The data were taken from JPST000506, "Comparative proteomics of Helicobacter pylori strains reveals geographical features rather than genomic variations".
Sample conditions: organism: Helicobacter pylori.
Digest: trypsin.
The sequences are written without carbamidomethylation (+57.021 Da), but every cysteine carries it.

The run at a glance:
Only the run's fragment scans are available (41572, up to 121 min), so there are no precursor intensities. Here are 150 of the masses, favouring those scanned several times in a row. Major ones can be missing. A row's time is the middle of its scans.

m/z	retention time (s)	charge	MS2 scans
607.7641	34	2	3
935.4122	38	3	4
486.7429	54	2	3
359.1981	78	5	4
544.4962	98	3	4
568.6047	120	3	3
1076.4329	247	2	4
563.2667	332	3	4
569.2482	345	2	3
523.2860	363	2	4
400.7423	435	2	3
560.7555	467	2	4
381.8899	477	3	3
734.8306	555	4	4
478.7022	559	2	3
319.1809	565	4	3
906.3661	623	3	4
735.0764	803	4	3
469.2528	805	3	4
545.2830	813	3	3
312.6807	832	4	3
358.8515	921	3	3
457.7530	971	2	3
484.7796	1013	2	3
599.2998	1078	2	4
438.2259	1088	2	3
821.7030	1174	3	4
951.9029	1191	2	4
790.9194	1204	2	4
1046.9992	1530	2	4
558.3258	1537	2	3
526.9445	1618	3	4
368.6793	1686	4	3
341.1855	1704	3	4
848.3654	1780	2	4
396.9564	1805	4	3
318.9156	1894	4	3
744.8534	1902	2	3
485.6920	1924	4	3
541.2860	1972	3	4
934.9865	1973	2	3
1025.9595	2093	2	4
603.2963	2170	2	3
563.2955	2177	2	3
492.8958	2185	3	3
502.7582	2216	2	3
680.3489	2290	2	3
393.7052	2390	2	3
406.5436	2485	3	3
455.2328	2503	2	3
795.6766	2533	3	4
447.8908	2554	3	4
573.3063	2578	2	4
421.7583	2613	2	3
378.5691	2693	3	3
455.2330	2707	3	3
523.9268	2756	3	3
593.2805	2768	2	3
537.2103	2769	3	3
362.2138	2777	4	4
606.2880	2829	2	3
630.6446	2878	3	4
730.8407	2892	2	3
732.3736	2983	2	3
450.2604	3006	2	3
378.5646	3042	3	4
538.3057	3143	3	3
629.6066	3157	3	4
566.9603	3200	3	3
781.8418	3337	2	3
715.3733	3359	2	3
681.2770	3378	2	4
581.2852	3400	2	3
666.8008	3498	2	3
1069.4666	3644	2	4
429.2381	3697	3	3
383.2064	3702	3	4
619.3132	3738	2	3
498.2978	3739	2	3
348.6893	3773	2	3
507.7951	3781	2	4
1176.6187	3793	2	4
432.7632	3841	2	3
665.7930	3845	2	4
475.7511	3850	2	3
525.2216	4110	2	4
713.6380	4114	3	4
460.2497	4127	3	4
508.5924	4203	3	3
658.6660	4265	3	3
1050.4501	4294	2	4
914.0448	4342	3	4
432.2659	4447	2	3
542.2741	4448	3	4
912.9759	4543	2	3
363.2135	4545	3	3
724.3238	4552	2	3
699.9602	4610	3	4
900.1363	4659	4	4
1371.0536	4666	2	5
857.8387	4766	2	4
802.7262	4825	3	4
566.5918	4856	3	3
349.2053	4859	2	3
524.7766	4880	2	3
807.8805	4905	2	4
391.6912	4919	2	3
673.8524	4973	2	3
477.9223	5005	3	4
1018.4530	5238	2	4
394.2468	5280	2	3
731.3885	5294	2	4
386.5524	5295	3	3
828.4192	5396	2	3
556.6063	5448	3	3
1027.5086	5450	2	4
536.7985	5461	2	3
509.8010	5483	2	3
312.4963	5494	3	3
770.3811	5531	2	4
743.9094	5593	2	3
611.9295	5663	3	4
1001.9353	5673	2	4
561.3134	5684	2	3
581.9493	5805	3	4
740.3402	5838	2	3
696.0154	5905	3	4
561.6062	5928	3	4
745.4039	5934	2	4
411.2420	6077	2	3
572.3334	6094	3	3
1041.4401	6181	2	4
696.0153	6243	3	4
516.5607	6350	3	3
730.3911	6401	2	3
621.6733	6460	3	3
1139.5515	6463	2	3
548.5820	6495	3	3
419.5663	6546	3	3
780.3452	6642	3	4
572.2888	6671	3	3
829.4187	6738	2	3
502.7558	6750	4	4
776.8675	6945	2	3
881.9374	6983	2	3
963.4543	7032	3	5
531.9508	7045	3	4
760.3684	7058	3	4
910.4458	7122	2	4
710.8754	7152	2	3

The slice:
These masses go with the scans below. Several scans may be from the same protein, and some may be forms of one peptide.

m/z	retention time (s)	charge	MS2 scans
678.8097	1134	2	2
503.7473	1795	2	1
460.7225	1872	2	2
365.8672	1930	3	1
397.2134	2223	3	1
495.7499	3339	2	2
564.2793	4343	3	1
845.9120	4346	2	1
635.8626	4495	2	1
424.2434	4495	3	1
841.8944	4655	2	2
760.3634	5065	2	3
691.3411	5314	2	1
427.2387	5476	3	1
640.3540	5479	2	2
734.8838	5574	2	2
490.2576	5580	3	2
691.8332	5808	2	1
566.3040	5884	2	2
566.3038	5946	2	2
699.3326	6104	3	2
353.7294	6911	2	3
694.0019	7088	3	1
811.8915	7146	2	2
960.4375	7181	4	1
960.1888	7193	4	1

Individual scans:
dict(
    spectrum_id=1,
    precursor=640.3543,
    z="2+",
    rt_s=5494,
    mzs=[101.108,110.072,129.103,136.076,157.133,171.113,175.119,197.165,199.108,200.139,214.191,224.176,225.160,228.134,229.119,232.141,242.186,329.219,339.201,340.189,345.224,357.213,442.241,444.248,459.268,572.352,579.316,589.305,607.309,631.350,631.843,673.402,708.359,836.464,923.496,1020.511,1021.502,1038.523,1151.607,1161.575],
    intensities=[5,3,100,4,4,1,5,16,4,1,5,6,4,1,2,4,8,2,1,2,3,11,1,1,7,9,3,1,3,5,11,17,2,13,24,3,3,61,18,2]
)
Fragment matches: 175.12 -> y1 +R; 232.14 -> y2 +G; 345.22 -> y3 +L; 459.27 -> y4 +N; 572.35 -> y5 +I; 673.40 -> y6 +T; 836.46 -> y7 +Y; 923.50 -> y8 +S; 1038.52 -> y9 +D; 1151.61 -> y10 +I; 242.19 -> b2 +KI; 357.21 -> b3 +D; 444.25 -> b4 +S; 607.31 -> b5 +Y; 708.36 -> b6 +T; 442.24 -> y4-NH3; 1020.51 -> y9-H2O; 1021.50 -> y9-NH3; 224.18 -> b2-H2O; 225.16 -> b2-NH3; 339.20 -> b3-H2O; 340.19 -> b3-NH3; 589.31 -> b5-H2O; 101.11 -> a1; 214.19 -> a2; 329.22 -> a3; 579.32 -> a5; 631.35 -> precursor-H2O^2+; 631.84 -> precursor-NH3^2+; 171.11 -> int(LG); 200.14 -> int(IN-CO); 228.13 -> int(IN); 229.12 -> int(ID); 136.08 -> immonium Y
Rank 1: KIDSYTINLGR (0.99)

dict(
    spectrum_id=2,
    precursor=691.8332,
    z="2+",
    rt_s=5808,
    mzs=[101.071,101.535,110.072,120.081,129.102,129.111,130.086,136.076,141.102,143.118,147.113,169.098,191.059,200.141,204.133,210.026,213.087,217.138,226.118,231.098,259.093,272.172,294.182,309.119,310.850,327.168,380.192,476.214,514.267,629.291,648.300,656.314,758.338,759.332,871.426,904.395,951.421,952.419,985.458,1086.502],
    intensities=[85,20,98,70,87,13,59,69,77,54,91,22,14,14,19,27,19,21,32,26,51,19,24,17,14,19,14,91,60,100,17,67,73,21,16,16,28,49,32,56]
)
Fragment matches: 147.11 -> y1 +K; 294.18 -> y2 +F; 514.27 -> y4 +GY; 629.29 -> y5 +N[Deamidated]; 758.34 -> y6 +E; 871.43 -> y7 +I; 985.46 -> y8 +N; 1086.50 -> y9 +T; 656.31 -> y11^2+ +PQ; 169.10 -> b2 +AP; 129.10 -> y1-H2O; 130.09 -> y1-NH3; 380.19 -> b4-H2O; 141.10 -> a2; 226.12 -> int(PQ); 327.17 -> int(PQT); 101.07 -> immonium Q; 120.08 -> immonium F; 136.08 -> immonium Y
Rank 1: APQTNIEN[Deamidated]GYFK (0.99)

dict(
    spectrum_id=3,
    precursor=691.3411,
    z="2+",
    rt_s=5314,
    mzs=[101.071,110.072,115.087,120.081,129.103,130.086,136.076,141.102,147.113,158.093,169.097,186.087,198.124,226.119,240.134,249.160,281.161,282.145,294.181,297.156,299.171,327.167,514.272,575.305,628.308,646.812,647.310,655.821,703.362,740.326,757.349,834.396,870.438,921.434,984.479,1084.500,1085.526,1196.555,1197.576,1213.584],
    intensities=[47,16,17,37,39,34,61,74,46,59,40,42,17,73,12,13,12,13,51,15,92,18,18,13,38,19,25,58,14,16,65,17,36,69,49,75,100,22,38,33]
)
Compared with scan 2, the neutral mass is about 0.98 Da lighter. Recurring here: that scan's b2, y1 and y2. Moved by the same mass: scan 2's y5 to 628.31, y6 to 757.35, y7 to 870.44, y8 to 984.48, y9 to 1085.53.
Fragment matches: 147.11 -> y1 +K; 294.18 -> y2 +F; 628.31 -> y5 +NGY; 757.35 -> y6 +E; 870.44 -> y7 +I; 984.48 -> y8 +N; 1085.53 -> y9 +T; 1213.58 -> y10 +Q; 655.82 -> y11^2+ +P; 169.10 -> b2 +AP; 297.16 -> b3 +Q; 129.10 -> y1-H2O; 130.09 -> y1-NH3; 740.33 -> y6-NH3; 1196.56 -> y10-NH3; 646.81 -> y11-H2O^2+; 647.31 -> y11-NH3^2+; 141.10 -> a2; 198.12 -> int(PQ-CO); 226.12 -> int(PQ); 327.17 -> int(PQT); 101.07 -> immonium Q; 120.08 -> immonium F; 136.08 -> immonium Y
Rank 1: APQTNIENGYFK (0.99)
Apparently also in the isolation window: NALYSMQAEEVK, 2+, precursor 691.83. Ions: 186.09 -> b2; 299.17 -> b3; 575.31 -> y5; 703.36 -> y6; 921.43 -> y8; 1084.50 -> y9; 1197.58 -> y10

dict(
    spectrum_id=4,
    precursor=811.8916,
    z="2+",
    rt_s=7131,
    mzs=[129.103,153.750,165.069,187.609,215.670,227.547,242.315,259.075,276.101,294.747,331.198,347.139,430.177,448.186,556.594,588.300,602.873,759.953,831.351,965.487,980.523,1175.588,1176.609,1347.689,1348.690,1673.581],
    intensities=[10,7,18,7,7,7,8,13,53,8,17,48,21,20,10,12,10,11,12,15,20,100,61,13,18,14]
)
Fragment matches: 331.20 -> y3 +PSK; 588.30 -> y5 +QE; 1175.59 -> y10; 1347.69 -> y12 +AT; 276.10 -> b2 +M[Oxidation]Q; 347.14 -> b3 +A; 448.19 -> b4 +T; 129.10 -> y1-H2O; 259.08 -> b2-NH3; 430.18 -> b4-H2O; 1348.69 -> y12 M+1
Rank 1: M[Oxidation]QATPLDYVQEPSK (0.90)

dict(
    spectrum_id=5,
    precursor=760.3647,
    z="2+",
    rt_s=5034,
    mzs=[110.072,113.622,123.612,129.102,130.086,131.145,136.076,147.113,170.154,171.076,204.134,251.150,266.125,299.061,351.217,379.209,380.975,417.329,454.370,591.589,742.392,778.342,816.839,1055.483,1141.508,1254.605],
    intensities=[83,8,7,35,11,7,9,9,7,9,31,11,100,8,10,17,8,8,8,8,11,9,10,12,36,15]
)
Fragment matches: 147.11 -> y1 +K; 204.13 -> y2 +G; 778.34 -> y7; 1141.51 -> y10 +SYL; 1254.61 -> y11 +L; 266.13 -> b3 +AGH; 379.21 -> b4 +L; 742.39 -> b7 +SYL; 129.10 -> y1-H2O; 130.09 -> y1-NH3; 351.22 -> a4; 251.15 -> int(HL); 110.07 -> immonium H; 136.08 -> immonium Y
Rank 1: AGHLSYLGDCEIGK (0.90)

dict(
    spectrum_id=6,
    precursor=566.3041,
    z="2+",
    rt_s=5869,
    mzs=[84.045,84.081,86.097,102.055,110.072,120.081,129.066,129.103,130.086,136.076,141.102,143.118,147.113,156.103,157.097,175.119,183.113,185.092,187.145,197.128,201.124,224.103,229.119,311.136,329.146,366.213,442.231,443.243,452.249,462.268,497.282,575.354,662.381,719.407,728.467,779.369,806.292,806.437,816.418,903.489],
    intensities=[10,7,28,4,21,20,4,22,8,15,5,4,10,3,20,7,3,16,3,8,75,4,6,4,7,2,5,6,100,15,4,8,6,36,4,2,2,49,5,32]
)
Fragment matches: 175.12 -> y1 +R; 462.27 -> y4 +SLS; 575.35 -> y5 +L; 662.38 -> y6 +S; 719.41 -> y7 +G; 806.44 -> y8 +S; 903.49 -> y9 +P; 452.25 -> y9^2+; 229.12 -> b2 +DI; 443.24 -> y9-H2O^2+; 201.12 -> a2; 157.10 -> int(PS-CO); 185.09 -> int(PS); 329.15 -> int(PSGS); 442.23 -> int(PSGSL); 86.10 -> immonium L/I
Rank 1: DIPSGSLSLSR (0.99)

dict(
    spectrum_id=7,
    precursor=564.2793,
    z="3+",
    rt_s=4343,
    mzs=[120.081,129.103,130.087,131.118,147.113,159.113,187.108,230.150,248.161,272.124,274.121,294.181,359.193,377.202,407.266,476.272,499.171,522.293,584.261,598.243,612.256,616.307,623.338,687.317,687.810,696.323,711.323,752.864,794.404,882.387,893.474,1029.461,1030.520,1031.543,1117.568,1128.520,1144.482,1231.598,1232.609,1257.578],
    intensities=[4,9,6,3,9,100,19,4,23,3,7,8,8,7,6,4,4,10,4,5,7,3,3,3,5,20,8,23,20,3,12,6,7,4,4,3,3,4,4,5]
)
Fragment matches: 147.11 -> y1 +K; 248.16 -> y2 +T; 377.20 -> y3 +E; 476.27 -> y4 +V; 623.34 -> y5 +F; 794.40 -> y7 +GN; 893.47 -> y8 +V; 1117.57 -> y10 +SH; 1231.60 -> y11 +N; 616.31 -> y11^2+; 696.32 -> y12^2+ +C; 752.86 -> y13^2+ +I; 187.11 -> b2 +SV; 129.10 -> y1-H2O; 130.09 -> y1-NH3; 230.15 -> y2-H2O; 359.19 -> y3-H2O; 687.32 -> y12-H2O^2+; 687.81 -> y12-NH3^2+; 159.11 -> a2; 274.12 -> int(IC); 499.17 -> int(CNSH); 120.08 -> immonium F; 1232.61 -> y11 M+1
Rank 1: SVICNSHVGNFVETK (0.99)

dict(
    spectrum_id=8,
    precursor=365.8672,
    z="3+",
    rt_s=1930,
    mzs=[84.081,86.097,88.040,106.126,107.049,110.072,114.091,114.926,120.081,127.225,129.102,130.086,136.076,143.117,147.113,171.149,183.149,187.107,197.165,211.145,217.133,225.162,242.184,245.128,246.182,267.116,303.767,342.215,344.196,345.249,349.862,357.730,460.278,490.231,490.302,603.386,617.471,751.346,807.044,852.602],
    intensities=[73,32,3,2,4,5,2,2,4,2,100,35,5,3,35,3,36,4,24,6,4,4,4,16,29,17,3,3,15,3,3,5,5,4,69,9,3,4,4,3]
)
Fragment matches: 147.11 -> y1 +K; 246.18 -> y2 +V; 345.25 -> y3 +V; 242.18 -> b2 +LK; 245.13 -> b4^2+ +CS; 751.35 -> b6 +DF; 129.10 -> y1-H2O; 130.09 -> y1-NH3; 225.16 -> b2-NH3; 84.08 -> immonium K-NH3; 86.10 -> immonium L/I; 88.04 -> immonium D; 120.08 -> immonium F
Rank 1: LKCSDFVVK (0.90)

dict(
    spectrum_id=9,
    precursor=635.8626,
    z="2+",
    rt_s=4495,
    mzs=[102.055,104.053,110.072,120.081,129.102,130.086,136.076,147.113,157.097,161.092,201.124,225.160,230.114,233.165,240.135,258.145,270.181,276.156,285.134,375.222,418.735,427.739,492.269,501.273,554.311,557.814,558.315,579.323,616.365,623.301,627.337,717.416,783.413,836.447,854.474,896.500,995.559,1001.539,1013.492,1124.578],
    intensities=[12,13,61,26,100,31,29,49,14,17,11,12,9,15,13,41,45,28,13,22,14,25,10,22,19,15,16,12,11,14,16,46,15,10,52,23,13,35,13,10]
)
Fragment matches: 147.11 -> y1 +K; 276.16 -> y2 +E; 375.22 -> y3 +V; 616.37 -> y5 +QI; 717.42 -> y6 +T; 854.47 -> y7 +H; 427.74 -> y7^2+; 1001.54 -> y8 +F; 501.27 -> y8^2+; 557.81 -> y9^2+ +I; 157.10 -> b2 +GV; 270.18 -> b3 +I; 554.31 -> b5 +FH; 783.41 -> b7 +TQ; 896.50 -> b8 +I; 995.56 -> b9 +V; 130.09 -> y1-NH3; 258.15 -> y2-H2O; 836.45 -> y7-H2O; 418.74 -> y7-H2O^2+; 492.27 -> y8-H2O^2+; 129.10 -> a2; 627.34 -> precursor-NH3^2+; 230.11 -> int(TQ); 285.13 -> int(FH); 102.06 -> immonium E; 110.07 -> immonium H; 120.08 -> immonium F; 558.32 -> y9^2+ M+1
Rank 1: GVIFHTQIVEK (0.99)

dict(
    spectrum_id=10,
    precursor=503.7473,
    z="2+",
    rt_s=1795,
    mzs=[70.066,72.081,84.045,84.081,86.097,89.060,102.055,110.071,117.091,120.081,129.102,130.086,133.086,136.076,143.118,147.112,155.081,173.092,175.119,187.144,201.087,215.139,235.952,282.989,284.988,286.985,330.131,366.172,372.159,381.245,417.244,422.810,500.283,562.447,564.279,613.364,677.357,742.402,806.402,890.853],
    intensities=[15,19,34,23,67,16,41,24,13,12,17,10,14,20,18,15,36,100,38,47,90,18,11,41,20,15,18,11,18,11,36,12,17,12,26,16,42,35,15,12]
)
Fragment matches: 175.12 -> y1 +R; 417.24 -> y3 +LE; 564.28 -> y4 +M[Oxidation]; 677.36 -> y5 +I; 806.40 -> y6 +E; 201.09 -> b2 +AE; 330.13 -> b3 +E; 500.28 -> y4-CH4SO; 613.36 -> y5-CH4SO; 742.40 -> y6-CH4SO; 173.09 -> a2; 84.05 -> immonium E-H2O; 86.10 -> immonium L/I; 102.06 -> immonium E
Rank 1: AEEIM[Oxidation]LER (0.99)

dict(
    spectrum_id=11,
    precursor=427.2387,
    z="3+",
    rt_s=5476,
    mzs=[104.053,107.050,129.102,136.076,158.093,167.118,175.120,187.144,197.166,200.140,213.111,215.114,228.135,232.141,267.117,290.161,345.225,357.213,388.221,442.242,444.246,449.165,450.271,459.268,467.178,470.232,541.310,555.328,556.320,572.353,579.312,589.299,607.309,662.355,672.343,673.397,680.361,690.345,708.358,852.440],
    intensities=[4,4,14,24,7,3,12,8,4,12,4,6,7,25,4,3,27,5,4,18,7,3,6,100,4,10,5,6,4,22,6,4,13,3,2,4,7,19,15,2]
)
The same neutral mass as scan 1, at another charge and at about the same time. Shared peaks include scan 1's b5, b6, y1, y2, y3, y4, y5 and y6.
Fragment matches: 175.12 -> y1 +R; 232.14 -> y2 +G; 345.23 -> y3 +L; 459.27 -> y4 +N; 572.35 -> y5 +I; 673.40 -> y6 +T; 357.21 -> b3 +KID; 444.25 -> b4 +S; 607.31 -> b5 +Y; 708.36 -> b6 +T; 158.09 -> y1-NH3; 215.11 -> y2-NH3; 442.24 -> y4-NH3; 555.33 -> y5-NH3; 589.30 -> b5-H2O; 690.35 -> b6-H2O; 579.31 -> a5; 680.36 -> a6; 200.14 -> int(IN-CO); 228.14 -> int(IN); 467.18 -> int(DSYT); 136.08 -> immonium Y
Rank 1: KIDSYTINLGR (0.99)

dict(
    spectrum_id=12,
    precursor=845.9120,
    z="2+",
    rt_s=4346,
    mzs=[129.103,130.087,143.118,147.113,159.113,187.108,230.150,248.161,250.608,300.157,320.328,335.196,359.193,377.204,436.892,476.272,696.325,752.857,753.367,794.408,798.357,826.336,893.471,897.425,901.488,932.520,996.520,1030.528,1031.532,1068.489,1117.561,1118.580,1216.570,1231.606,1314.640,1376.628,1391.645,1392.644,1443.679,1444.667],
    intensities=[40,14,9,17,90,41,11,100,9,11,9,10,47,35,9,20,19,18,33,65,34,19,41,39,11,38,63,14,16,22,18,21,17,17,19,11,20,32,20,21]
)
Same neutral mass as scan 7, in a different charge state and at about the same time. Recurring here: that scan's y3, y4, y7, y8, y10, y11, y12^2+ and y13^2+.
Fragment matches: 147.11 -> y1 +K; 248.16 -> y2 +T; 377.20 -> y3 +E; 476.27 -> y4 +V; 794.41 -> y7 +GNF; 893.47 -> y8 +V; 1030.53 -> y9 +H; 1117.56 -> y10 +S; 1231.61 -> y11 +N; 1391.65 -> y12 +C; 696.33 -> y12^2+; 752.86 -> y13^2+ +I; 187.11 -> b2 +SV; 798.36 -> b7; 897.43 -> b8 +V; 1068.49 -> b10 +GN; 1314.64 -> b12 +FV; 1443.68 -> b13 +E; 129.10 -> y1-H2O; 130.09 -> y1-NH3; 230.15 -> y2-H2O; 359.19 -> y3-H2O; 159.11 -> a2; 1031.53 -> y9 M+1; 1392.64 -> y12 M+1
Rank 1: SVICNSHVGNFVETK (0.99)

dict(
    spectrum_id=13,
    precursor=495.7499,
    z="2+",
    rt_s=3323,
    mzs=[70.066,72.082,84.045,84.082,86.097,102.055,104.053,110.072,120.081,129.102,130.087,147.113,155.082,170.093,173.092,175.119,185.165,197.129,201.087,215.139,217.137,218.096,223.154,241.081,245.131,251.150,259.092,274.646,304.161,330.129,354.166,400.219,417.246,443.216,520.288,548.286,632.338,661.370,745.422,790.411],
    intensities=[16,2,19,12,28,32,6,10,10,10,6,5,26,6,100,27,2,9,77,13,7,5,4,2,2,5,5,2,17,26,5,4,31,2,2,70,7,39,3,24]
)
Relative to scan 10, this peptide measures about 15.99 Da lighter. The peaks in common include scan 10's b2, b3, y1 and y3. Moved by the same mass: scan 10's y4 to 548.29, y5 to 661.37, y6 to 790.41.
Fragment matches: 175.12 -> y1 +R; 304.16 -> y2 +E; 417.25 -> y3 +L; 548.29 -> y4 +M; 274.65 -> y4^2+; 661.37 -> y5 +I; 790.41 -> y6 +E; 201.09 -> b2 +AE; 330.13 -> b3 +E; 443.22 -> b4 +I; 400.22 -> y3-NH3; 173.09 -> a2; 217.14 -> int(IM-CO); 241.08 -> int(EE-H2O); 245.13 -> int(IM); 259.09 -> int(EE); 84.05 -> immonium E-H2O; 86.10 -> immonium L/I; 102.06 -> immonium E; 104.05 -> immonium M
Rank 1: AEEIMLER (0.99)

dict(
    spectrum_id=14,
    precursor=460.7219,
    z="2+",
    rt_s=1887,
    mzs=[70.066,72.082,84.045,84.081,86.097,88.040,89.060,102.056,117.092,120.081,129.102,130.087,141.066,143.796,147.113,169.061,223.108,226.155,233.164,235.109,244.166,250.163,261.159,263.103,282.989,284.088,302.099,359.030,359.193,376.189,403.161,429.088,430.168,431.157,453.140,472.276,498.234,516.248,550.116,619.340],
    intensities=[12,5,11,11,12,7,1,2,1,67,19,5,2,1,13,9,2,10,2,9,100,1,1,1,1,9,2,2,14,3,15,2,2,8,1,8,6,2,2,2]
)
Fragment matches: 147.11 -> y1 +K; 244.17 -> y2 +P; 359.19 -> y3 +D; 472.28 -> y4 +I; 619.34 -> y5 +F; 302.10 -> b3 +EGD; 129.10 -> y1-H2O; 130.09 -> y1-NH3; 226.16 -> y2-H2O; 169.06 -> b2-H2O; 284.09 -> b3-H2O; 431.16 -> b4-H2O; 102.06 -> a1; 233.16 -> int(FI-CO); 235.11 -> int(DF-CO); 261.16 -> int(FI); 263.10 -> int(DF); 376.19 -> int(DFI); 70.07 -> immonium P; 84.05 -> immonium E-H2O; 84.08 -> immonium K-NH3; 86.10 -> immonium L/I; 88.04 -> immonium D; 120.08 -> immonium F
Rank 1: EGDFIDPK (0.99)

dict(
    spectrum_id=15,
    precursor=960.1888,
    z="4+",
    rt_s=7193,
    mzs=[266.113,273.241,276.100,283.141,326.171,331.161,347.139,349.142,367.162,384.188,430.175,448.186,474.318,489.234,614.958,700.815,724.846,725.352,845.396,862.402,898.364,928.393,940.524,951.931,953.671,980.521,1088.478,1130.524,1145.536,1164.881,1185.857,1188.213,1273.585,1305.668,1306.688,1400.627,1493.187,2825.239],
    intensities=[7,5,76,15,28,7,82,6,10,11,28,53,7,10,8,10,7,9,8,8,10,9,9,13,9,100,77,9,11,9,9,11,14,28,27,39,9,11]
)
Fragment matches: 331.16 -> y6^2+; 862.40 -> y8 +SN; 1088.48 -> y10 +PE; 1400.63 -> y13 +PTN; 700.82 -> y13^2+; 1130.52 -> y30^3+; 276.10 -> b2 +M[Oxidation]Q; 347.14 -> b3 +A; 448.19 -> b4 +T; 283.14 -> b3-CH4SO; 384.19 -> b4-CH4SO; 430.18 -> b4-H2O; 1145.54 -> b10-H2O; 326.17 -> int(PLD); 489.23 -> int(PLDY)
Rank 1: M[Oxidation]QATPLDYVQEPSKEESQEETPTNPESNKGDENV picked at isotope +1 (0.55)

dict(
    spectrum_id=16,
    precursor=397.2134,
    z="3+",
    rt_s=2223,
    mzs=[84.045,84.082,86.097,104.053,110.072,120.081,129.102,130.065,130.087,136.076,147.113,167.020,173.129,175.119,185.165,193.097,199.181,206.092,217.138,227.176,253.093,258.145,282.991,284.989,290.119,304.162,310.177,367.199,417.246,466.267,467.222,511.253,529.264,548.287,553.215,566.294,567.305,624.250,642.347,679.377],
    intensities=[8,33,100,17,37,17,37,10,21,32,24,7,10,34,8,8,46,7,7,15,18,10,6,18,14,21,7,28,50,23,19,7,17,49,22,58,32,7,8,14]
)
Relative to scan 13, the neutral mass is about 199.13 Da heavier. Recurring here: scan 13's y1, y2, y3 and y4. Moved by the same mass: scan 13's b3 to 529.26 (b5 here), b4 to 642.35 (b6 here).
Fragment matches: 175.12 -> y1 +R; 304.16 -> y2 +E; 417.25 -> y3 +L; 548.29 -> y4 +M; 529.26 -> b5; 642.35 -> b6 +I; 511.25 -> b5-H2O; 84.05 -> immonium E-H2O; 84.08 -> immonium K-NH3; 86.10 -> immonium L/I; 104.05 -> immonium M
Rank 1: AKAEEIMLER (0.99)
Apparently also in the isolation window: HDWNATVGYK, 3+, precursor 397.52. Ions: 147.11 -> y1; 253.09 -> b2; 310.18 -> y2; 367.20 -> y3; 466.27 -> y4; 553.22 -> b4; 624.25 -> b5

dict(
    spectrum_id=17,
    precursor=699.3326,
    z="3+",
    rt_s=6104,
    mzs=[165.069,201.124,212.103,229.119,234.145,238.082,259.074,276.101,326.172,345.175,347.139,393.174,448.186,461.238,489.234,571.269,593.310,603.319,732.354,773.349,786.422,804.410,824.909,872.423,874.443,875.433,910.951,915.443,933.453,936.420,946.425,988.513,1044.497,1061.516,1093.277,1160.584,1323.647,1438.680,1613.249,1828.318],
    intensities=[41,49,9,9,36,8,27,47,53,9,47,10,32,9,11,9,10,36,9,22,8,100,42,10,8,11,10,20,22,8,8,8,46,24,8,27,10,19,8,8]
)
Relative to scan 4, the neutral mass is about 473.21 Da heavier. Shared peaks include scan 4's b2, b3 and b4. Moved by the same mass: that scan's y3 to 804.41 (y7 here), y5 to 1061.52 (y9 here).
Fragment matches: 234.15 -> y2 +SK; 804.41 -> y7; 933.45 -> y8 +E; 1061.52 -> y9 +Q; 1160.58 -> y10 +V; 1323.65 -> y11 +Y; 1438.68 -> y12 +D; 824.91 -> y14^2+ +PL; 875.43 -> y15^2+ +T; 910.95 -> y16^2+ +A; 276.10 -> b2 +M[Oxidation]Q; 347.14 -> b3 +A; 448.19 -> b4 +T; 773.35 -> b7 +PLD; 936.42 -> b8 +Y; 345.18 -> y3-H2O; 915.44 -> y8-H2O; 1044.50 -> y9-NH3; 212.10 -> b2-CH4SO; 259.07 -> b2-NH3; 201.12 -> int(LD-CO); 229.12 -> int(LD); 326.17 -> int(PLD); 489.23 -> int(PLDY); 571.27 -> int(PSKEE)
Rank 1: M[Oxidation]QATPLDYVQEPSKEESK (0.99)

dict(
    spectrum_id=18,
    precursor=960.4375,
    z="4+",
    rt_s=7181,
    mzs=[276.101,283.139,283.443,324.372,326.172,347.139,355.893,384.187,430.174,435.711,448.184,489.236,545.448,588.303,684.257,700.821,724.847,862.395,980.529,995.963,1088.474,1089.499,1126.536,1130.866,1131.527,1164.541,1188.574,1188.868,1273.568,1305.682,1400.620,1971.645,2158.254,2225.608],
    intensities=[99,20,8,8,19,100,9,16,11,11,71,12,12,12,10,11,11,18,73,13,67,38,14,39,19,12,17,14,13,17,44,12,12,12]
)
Fragment matches: 862.40 -> y8; 1088.47 -> y10 +PE; 1400.62 -> y13 +PTN; 700.82 -> y13^2+; 276.10 -> b2 +M[Oxidation]Q; 347.14 -> b3 +A; 448.18 -> b4 +T; 283.14 -> b3-CH4SO; 384.19 -> b4-CH4SO; 430.17 -> b4-H2O; 326.17 -> int(PLD); 489.24 -> int(PLDY); 588.30 -> int(PLDYV)
Rank 1: M[Oxidation]QATPLDYVQEPSKEESQEETPTNPESNKGDENV picked at isotope +2 (0.55)

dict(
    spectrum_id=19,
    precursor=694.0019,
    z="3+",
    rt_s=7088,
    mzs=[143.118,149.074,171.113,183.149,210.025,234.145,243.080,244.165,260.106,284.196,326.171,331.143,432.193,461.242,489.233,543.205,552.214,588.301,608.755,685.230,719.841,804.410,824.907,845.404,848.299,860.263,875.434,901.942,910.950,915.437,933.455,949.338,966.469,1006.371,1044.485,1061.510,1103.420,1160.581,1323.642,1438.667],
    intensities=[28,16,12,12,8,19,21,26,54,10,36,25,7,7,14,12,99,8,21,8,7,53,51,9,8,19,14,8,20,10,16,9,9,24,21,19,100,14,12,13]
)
Relative to scan 17, the neutral mass is about 15.99 Da lighter. Recurring here: scan 17's y8, y9, y10, y11, y12, y14^2+, y15^2+ and y16^2+. Moved by the same mass: scan 17's b2 to 260.11, b3 to 331.14, b4 to 432.19.
Fragment matches: 234.15 -> y2 +SK; 804.41 -> y7; 933.46 -> y8 +E; 1061.51 -> y9 +Q; 1160.58 -> y10 +V; 1323.64 -> y11 +Y; 1438.67 -> y12 +D; 719.84 -> y12^2+; 824.91 -> y14^2+ +PL; 875.43 -> y15^2+ +T; 910.95 -> y16^2+ +A; 260.11 -> b2 +MQ; 331.14 -> b3 +A; 432.19 -> b4 +T; 915.44 -> y8-H2O; 1044.49 -> y9-NH3; 901.94 -> y16-H2O^2+; 966.47 -> y17-NH3^2+; 243.08 -> b2-NH3; 326.17 -> int(PLD); 489.23 -> int(PLDY); 588.30 -> int(PLDYV)
Rank 1: MQATPLDYVQEPSKEESK (0.99)

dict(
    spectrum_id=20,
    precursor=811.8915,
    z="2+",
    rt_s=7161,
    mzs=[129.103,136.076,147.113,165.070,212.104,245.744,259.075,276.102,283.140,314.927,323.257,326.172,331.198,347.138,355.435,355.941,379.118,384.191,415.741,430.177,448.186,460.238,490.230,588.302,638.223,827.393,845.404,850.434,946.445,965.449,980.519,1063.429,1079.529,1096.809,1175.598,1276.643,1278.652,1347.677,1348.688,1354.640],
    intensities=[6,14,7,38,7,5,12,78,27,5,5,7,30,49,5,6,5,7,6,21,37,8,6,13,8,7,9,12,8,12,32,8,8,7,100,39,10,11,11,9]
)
The same precursor as scan 4. Shared peaks include that scan's b2, b3, b4, y3, y5, y10 and y12.
Fragment matches: 147.11 -> y1 +K; 331.20 -> y3 +PS; 460.24 -> y4 +E; 588.30 -> y5 +Q; 850.43 -> y7 +YV; 965.45 -> y8 +D; 1175.60 -> y10 +PL; 1276.64 -> y11 +T; 1347.68 -> y12 +A; 276.10 -> b2 +M[Oxidation]Q; 347.14 -> b3 +A; 448.19 -> b4 +T; 129.10 -> y1-H2O; 212.10 -> b2-CH4SO; 259.08 -> b2-NH3; 283.14 -> b3-CH4SO; 384.19 -> b4-CH4SO; 430.18 -> b4-H2O; 326.17 -> int(PLD); 136.08 -> immonium Y; 1348.69 -> y12 M+1
Rank 1: M[Oxidation]QATPLDYVQEPSK (0.99)

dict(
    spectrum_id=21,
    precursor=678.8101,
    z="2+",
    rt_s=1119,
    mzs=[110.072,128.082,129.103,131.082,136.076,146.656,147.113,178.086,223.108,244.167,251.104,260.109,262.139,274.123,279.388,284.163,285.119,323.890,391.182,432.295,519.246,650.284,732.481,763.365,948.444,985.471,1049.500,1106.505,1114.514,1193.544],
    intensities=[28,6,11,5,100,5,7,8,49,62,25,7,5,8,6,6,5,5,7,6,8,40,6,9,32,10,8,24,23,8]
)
Fragment matches: 147.11 -> y1 +K; 262.14 -> y2 +D; 391.18 -> y3 +E; 519.25 -> y4 +Q; 650.28 -> y5 +M; 763.37 -> y6 +I; 948.44 -> y9 +GGA; 1049.50 -> y10 +T; 1106.51 -> y11 +G; 1193.54 -> y12 +S; 251.10 -> b2 +YS; 129.10 -> y1-H2O; 223.11 -> a2; 260.11 -> int(MQ); 136.08 -> immonium Y
Rank 1: YSGTGGAIMQEDK (0.99)

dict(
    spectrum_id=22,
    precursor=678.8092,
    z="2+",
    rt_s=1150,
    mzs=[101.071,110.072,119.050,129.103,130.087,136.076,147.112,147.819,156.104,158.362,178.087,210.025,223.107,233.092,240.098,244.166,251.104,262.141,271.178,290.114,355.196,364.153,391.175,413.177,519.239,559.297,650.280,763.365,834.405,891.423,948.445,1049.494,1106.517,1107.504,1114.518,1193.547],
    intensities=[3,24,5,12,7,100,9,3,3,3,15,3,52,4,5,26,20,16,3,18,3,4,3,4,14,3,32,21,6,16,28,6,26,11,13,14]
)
The same precursor as scan 21. Shared peaks include that scan's y3, y4, y5, y6, y9, y10, y11 and y12.
Fragment matches: 147.11 -> y1 +K; 262.14 -> y2 +D; 391.18 -> y3 +E; 519.24 -> y4 +Q; 650.28 -> y5 +M; 763.37 -> y6 +I; 834.41 -> y7 +A; 891.42 -> y8 +G; 948.45 -> y9 +G; 1049.49 -> y10 +T; 1106.52 -> y11 +G; 1193.55 -> y12 +S; 251.10 -> b2 +YS; 129.10 -> y1-H2O; 130.09 -> y1-NH3; 233.09 -> b2-H2O; 290.11 -> b3-H2O; 223.11 -> a2; 101.07 -> immonium Q; 136.08 -> immonium Y
Rank 1: YSGTGGAIMQEDK (0.99)

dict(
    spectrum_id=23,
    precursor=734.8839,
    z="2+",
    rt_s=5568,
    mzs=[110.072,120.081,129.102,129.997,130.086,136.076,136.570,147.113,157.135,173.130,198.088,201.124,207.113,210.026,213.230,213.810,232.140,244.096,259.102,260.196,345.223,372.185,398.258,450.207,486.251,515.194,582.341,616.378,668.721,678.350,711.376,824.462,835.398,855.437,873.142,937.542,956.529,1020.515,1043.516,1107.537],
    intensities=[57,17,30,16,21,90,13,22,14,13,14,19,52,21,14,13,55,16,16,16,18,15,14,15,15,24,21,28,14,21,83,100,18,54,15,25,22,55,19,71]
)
Fragment matches: 147.11 -> y1 +K; 260.20 -> y2 +I; 582.34 -> y5 +NAH; 711.38 -> y6 +E; 824.46 -> y7 +I; 937.54 -> y8 +L; 678.35 -> y12^2+; 201.12 -> b2 +LS; 372.19 -> b4 +GN; 129.10 -> y1-H2O; 130.09 -> y1-NH3; 515.19 -> b5-NH3; 173.13 -> a2; 259.10 -> int(SGN); 110.07 -> immonium H
Rank 1: LSGNCLIENAHIK (0.99)

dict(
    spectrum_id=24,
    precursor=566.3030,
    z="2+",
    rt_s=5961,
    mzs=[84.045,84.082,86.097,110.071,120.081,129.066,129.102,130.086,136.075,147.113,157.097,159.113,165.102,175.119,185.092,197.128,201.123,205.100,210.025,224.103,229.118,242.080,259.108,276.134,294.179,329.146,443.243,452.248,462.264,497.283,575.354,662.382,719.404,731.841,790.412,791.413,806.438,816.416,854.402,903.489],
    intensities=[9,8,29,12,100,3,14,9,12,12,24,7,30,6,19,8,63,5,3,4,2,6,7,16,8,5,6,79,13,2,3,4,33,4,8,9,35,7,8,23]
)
Same precursor as scan 6, but 2 min later. Recurring here: scan 6's y1, y4, y5, y6, y7, y8, y9 and y9^2+.
Fragment matches: 175.12 -> y1 +R; 462.26 -> y4 +SLS; 575.35 -> y5 +L; 662.38 -> y6 +S; 719.40 -> y7 +G; 806.44 -> y8 +S; 903.49 -> y9 +P; 452.25 -> y9^2+; 229.12 -> b2 +DI; 443.24 -> y9-H2O^2+; 201.12 -> a2; 157.10 -> int(PS-CO); 185.09 -> int(PS); 329.15 -> int(PSGS); 86.10 -> immonium L/I
Rank 1: DIPSGSLSLSR (0.99)

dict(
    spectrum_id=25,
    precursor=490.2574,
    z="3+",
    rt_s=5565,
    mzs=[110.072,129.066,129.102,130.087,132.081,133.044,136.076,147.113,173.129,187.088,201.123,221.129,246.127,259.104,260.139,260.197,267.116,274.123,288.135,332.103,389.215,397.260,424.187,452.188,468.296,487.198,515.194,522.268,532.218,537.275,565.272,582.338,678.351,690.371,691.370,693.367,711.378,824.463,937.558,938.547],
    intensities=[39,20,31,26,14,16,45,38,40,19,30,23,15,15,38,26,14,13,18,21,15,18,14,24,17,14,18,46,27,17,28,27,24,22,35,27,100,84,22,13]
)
Same neutral mass as scan 23, at another charge and at about the same time. Recurring here: scan 23's b2, y1, y2, y5, y6, y7, y8 and y12^2+.
Fragment matches: 147.11 -> y1 +K; 260.20 -> y2 +I; 397.26 -> y3 +H; 468.30 -> y4 +A; 582.34 -> y5 +N; 711.38 -> y6 +E; 824.46 -> y7 +I; 937.56 -> y8 +L; 678.35 -> y12^2+; 201.12 -> b2 +LS; 532.22 -> b5 +GNC; 129.10 -> y1-H2O; 130.09 -> y1-NH3; 693.37 -> y6-H2O; 515.19 -> b5-NH3; 173.13 -> a2; 246.13 -> int(CL-CO); 259.10 -> int(SGN); 274.12 -> int(CL); 332.10 -> int(GNC); 452.19 -> int(ENAH); 110.07 -> immonium H; 133.04 -> immonium C(cam)
Rank 1: LSGNCLIENAHIK (0.99)

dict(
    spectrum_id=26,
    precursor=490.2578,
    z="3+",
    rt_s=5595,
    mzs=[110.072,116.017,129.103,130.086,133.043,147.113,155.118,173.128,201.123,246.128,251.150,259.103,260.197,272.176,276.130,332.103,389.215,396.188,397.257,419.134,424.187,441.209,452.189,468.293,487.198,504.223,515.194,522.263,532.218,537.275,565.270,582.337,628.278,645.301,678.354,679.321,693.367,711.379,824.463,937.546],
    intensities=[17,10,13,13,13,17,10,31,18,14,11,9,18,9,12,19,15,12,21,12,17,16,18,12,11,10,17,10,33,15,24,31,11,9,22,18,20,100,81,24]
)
The same precursor as scan 25. Shared peaks include that scan's y1, y2, y3, y4, y5, y6, y7 and y8.
Fragment matches: 147.11 -> y1 +K; 260.20 -> y2 +I; 397.26 -> y3 +H; 468.29 -> y4 +A; 582.34 -> y5 +N; 711.38 -> y6 +E; 824.46 -> y7 +I; 937.55 -> y8 +L; 201.12 -> b2 +LS; 532.22 -> b5 +GNC; 645.30 -> b6 +L; 129.10 -> y1-H2O; 130.09 -> y1-NH3; 693.37 -> y6-H2O; 515.19 -> b5-NH3; 628.28 -> b6-NH3; 173.13 -> a2; 504.22 -> a5; 251.15 -> int(HI); 259.10 -> int(SGN); 332.10 -> int(GNC); 419.13 -> int(SGNC); 452.19 -> int(ENAH); 110.07 -> immonium H; 133.04 -> immonium C(cam)
Rank 1: LSGNCLIENAHIK (0.99)

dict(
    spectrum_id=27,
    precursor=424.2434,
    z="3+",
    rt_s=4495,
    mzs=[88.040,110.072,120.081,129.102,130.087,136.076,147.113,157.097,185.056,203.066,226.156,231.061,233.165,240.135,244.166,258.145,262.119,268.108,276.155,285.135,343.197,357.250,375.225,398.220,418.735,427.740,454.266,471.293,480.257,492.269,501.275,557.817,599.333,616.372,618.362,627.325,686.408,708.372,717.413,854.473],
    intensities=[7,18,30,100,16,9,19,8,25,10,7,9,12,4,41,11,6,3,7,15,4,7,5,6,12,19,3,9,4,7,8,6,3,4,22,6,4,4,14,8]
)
The same neutral mass as scan 9, in a different charge state and at about the same time. The peaks in common include that scan's y2, y3, y5, y6, y7, y7^2+, y8^2+ and y9^2+.
Fragment matches: 147.11 -> y1 +K; 276.16 -> y2 +E; 375.23 -> y3 +V; 616.37 -> y5 +QI; 717.41 -> y6 +T; 854.47 -> y7 +H; 427.74 -> y7^2+; 501.28 -> y8^2+ +F; 557.82 -> y9^2+ +I; 157.10 -> b2 +GV; 130.09 -> y1-NH3; 258.15 -> y2-H2O; 418.74 -> y7-H2O^2+; 492.27 -> y8-H2O^2+; 129.10 -> a2; 285.14 -> int(FH); 343.20 -> int(TQI); 398.22 -> int(IFH); 480.26 -> int(HTQI); 110.07 -> immonium H; 120.08 -> immonium F
Rank 1: GVIFHTQIVEK (0.99)

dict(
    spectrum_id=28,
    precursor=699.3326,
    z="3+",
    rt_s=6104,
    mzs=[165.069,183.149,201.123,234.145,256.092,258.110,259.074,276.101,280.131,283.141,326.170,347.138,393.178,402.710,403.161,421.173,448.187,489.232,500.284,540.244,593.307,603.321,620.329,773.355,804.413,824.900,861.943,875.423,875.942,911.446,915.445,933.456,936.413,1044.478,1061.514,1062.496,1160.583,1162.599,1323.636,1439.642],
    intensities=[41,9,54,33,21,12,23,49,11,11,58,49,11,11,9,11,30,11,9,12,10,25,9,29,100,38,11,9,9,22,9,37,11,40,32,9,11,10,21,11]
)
The same precursor as scan 17 and at about the same time. The peaks in common include that scan's y2, y7, y8, y9, y10, y11, y14^2+ and y15^2+.
Fragment matches: 234.15 -> y2 +SK; 620.33 -> y5 +KEE; 804.41 -> y7 +PS; 402.71 -> y7^2+; 933.46 -> y8 +E; 1061.51 -> y9 +Q; 1160.58 -> y10 +V; 1323.64 -> y11 +Y; 824.90 -> y14^2+ +PLD; 875.42 -> y15^2+ +T; 276.10 -> b2 +M[Oxidation]Q; 347.14 -> b3 +A; 448.19 -> b4 +T; 773.36 -> b7 +PLD; 936.41 -> b8 +Y; 915.45 -> y8-H2O; 1044.48 -> y9-NH3; 259.07 -> b2-NH3; 283.14 -> b3-CH4SO; 258.11 -> int(QE); 326.17 -> int(PLD); 489.23 -> int(PLDY)
Rank 1: M[Oxidation]QATPLDYVQEPSKEESK (0.99)

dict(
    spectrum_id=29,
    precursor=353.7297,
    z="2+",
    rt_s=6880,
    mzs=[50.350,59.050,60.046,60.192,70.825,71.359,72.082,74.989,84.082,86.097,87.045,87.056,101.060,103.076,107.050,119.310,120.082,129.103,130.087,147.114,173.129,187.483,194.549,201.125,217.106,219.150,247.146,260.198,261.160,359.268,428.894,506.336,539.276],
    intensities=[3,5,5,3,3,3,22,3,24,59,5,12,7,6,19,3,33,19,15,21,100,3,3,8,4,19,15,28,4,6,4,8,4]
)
Fragment matches: none
Rank 1: none found

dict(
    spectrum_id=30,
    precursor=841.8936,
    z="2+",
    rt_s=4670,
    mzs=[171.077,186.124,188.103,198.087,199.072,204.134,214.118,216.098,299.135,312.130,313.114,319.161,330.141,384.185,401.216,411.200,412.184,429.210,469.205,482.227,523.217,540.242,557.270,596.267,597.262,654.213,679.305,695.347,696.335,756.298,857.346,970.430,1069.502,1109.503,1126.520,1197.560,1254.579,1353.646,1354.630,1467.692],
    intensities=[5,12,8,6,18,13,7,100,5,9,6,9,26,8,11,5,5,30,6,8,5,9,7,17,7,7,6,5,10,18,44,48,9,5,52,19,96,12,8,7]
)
Fragment matches: 204.13 -> y2 +GK; 319.16 -> y3 +D; 482.23 -> y4 +Y; 596.27 -> y5 +N; 756.30 -> y6 +C; 857.35 -> y7 +T; 970.43 -> y8 +I; 1069.50 -> y9 +V; 1126.52 -> y10 +G; 1197.56 -> y11 +A; 1254.58 -> y12 +G; 1353.65 -> y13 +V; 1467.69 -> y14 +N; 216.10 -> b2 +NT; 330.14 -> b3 +N; 429.21 -> b4 +V; 557.27 -> b6 +GA; 186.12 -> y2-H2O; 1109.50 -> y10-NH3; 198.09 -> b2-H2O; 199.07 -> b2-NH3; 312.13 -> b3-H2O; 313.11 -> b3-NH3; 411.20 -> b4-H2O; 412.18 -> b4-NH3; 469.21 -> b5-NH3; 540.24 -> b6-NH3; 597.26 -> b7-NH3; 695.35 -> b8-H2O; 696.34 -> b8-NH3; 188.10 -> a2; 401.22 -> a4; 214.12 -> int(NV)
Rank 1: NTNVGAGVITCNYDGK (0.99)

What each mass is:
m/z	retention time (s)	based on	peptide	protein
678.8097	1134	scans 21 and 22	YSGTGGAIMQEDK	a variant or close relative of glmU
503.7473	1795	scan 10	AEEIM[Oxidation]LER	glmU
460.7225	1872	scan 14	EGDFIDPK	TonB C-terminal domain-containing protein (A0A438ZE24)
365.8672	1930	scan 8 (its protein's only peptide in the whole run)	LKCSDFVVK	Uncharacterized protein (A0A238GVM5) (rests on one peptide)
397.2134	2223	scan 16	AKAEEIMLER	glmU
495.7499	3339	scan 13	AEEIMLER	glmU
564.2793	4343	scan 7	SVICNSHVGNFVETK	glmU
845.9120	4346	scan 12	SVICNSHVGNFVETK	glmU
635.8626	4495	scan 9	GVIFHTQIVEK	glmU
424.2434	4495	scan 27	GVIFHTQIVEK	glmU
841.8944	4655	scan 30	NTNVGAGVITCNYDGK	glmU
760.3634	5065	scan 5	AGHLSYLGDCEIGK	glmU
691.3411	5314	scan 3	APQTNIENGYFK	glmU
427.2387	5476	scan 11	KIDSYTINLGR	nuoI
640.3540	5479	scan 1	KIDSYTINLGR	nuoI
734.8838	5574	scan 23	LSGNCLIENAHIK	a variant or close relative of glmU
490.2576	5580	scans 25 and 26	LSGNCLIENAHIK	a variant or close relative of glmU
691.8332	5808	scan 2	APQTNIEN[Deamidated]GYFK	glmU
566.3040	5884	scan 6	DIPSGSLSLSR	glmU
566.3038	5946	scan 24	DIPSGSLSLSR	glmU
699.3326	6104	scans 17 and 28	M[Oxidation]QATPLDYVQEPSKEESK	a variant or close relative of nuoI
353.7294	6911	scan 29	unlabelled	-
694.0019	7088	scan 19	MQATPLDYVQEPSKEESK	a variant or close relative of nuoI
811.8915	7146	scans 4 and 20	M[Oxidation]QATPLDYVQEPSK	nuoI
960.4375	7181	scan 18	M[Oxidation]QATPLDYVQEPSKEESQEETPTNPESNKGDENV picked at isotope +2 (uncertain)	nuoI, if the peptide is right
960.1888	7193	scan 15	M[Oxidation]QATPLDYVQEPSKEESQEETPTNPESNKGDENV picked at isotope +1 (uncertain)	nuoI, if the peptide is right

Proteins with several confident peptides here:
- Scans 1, 4, 11, 17, 19, 20 and 28: 3 peptides of NADH-quinone oxidoreductase subunit I (nuoI, O25858) or of its close relatives. Scans 15 and 18 may belong here too.
- Scans 2, 3, 5, 6, 7, 9, 10, 12, 13, 16, 21, 22, 23, 24, 25, 26, 27 and 30: 10 peptides of Bifunctional protein GlmU (glmU, O25393) or of its close relatives.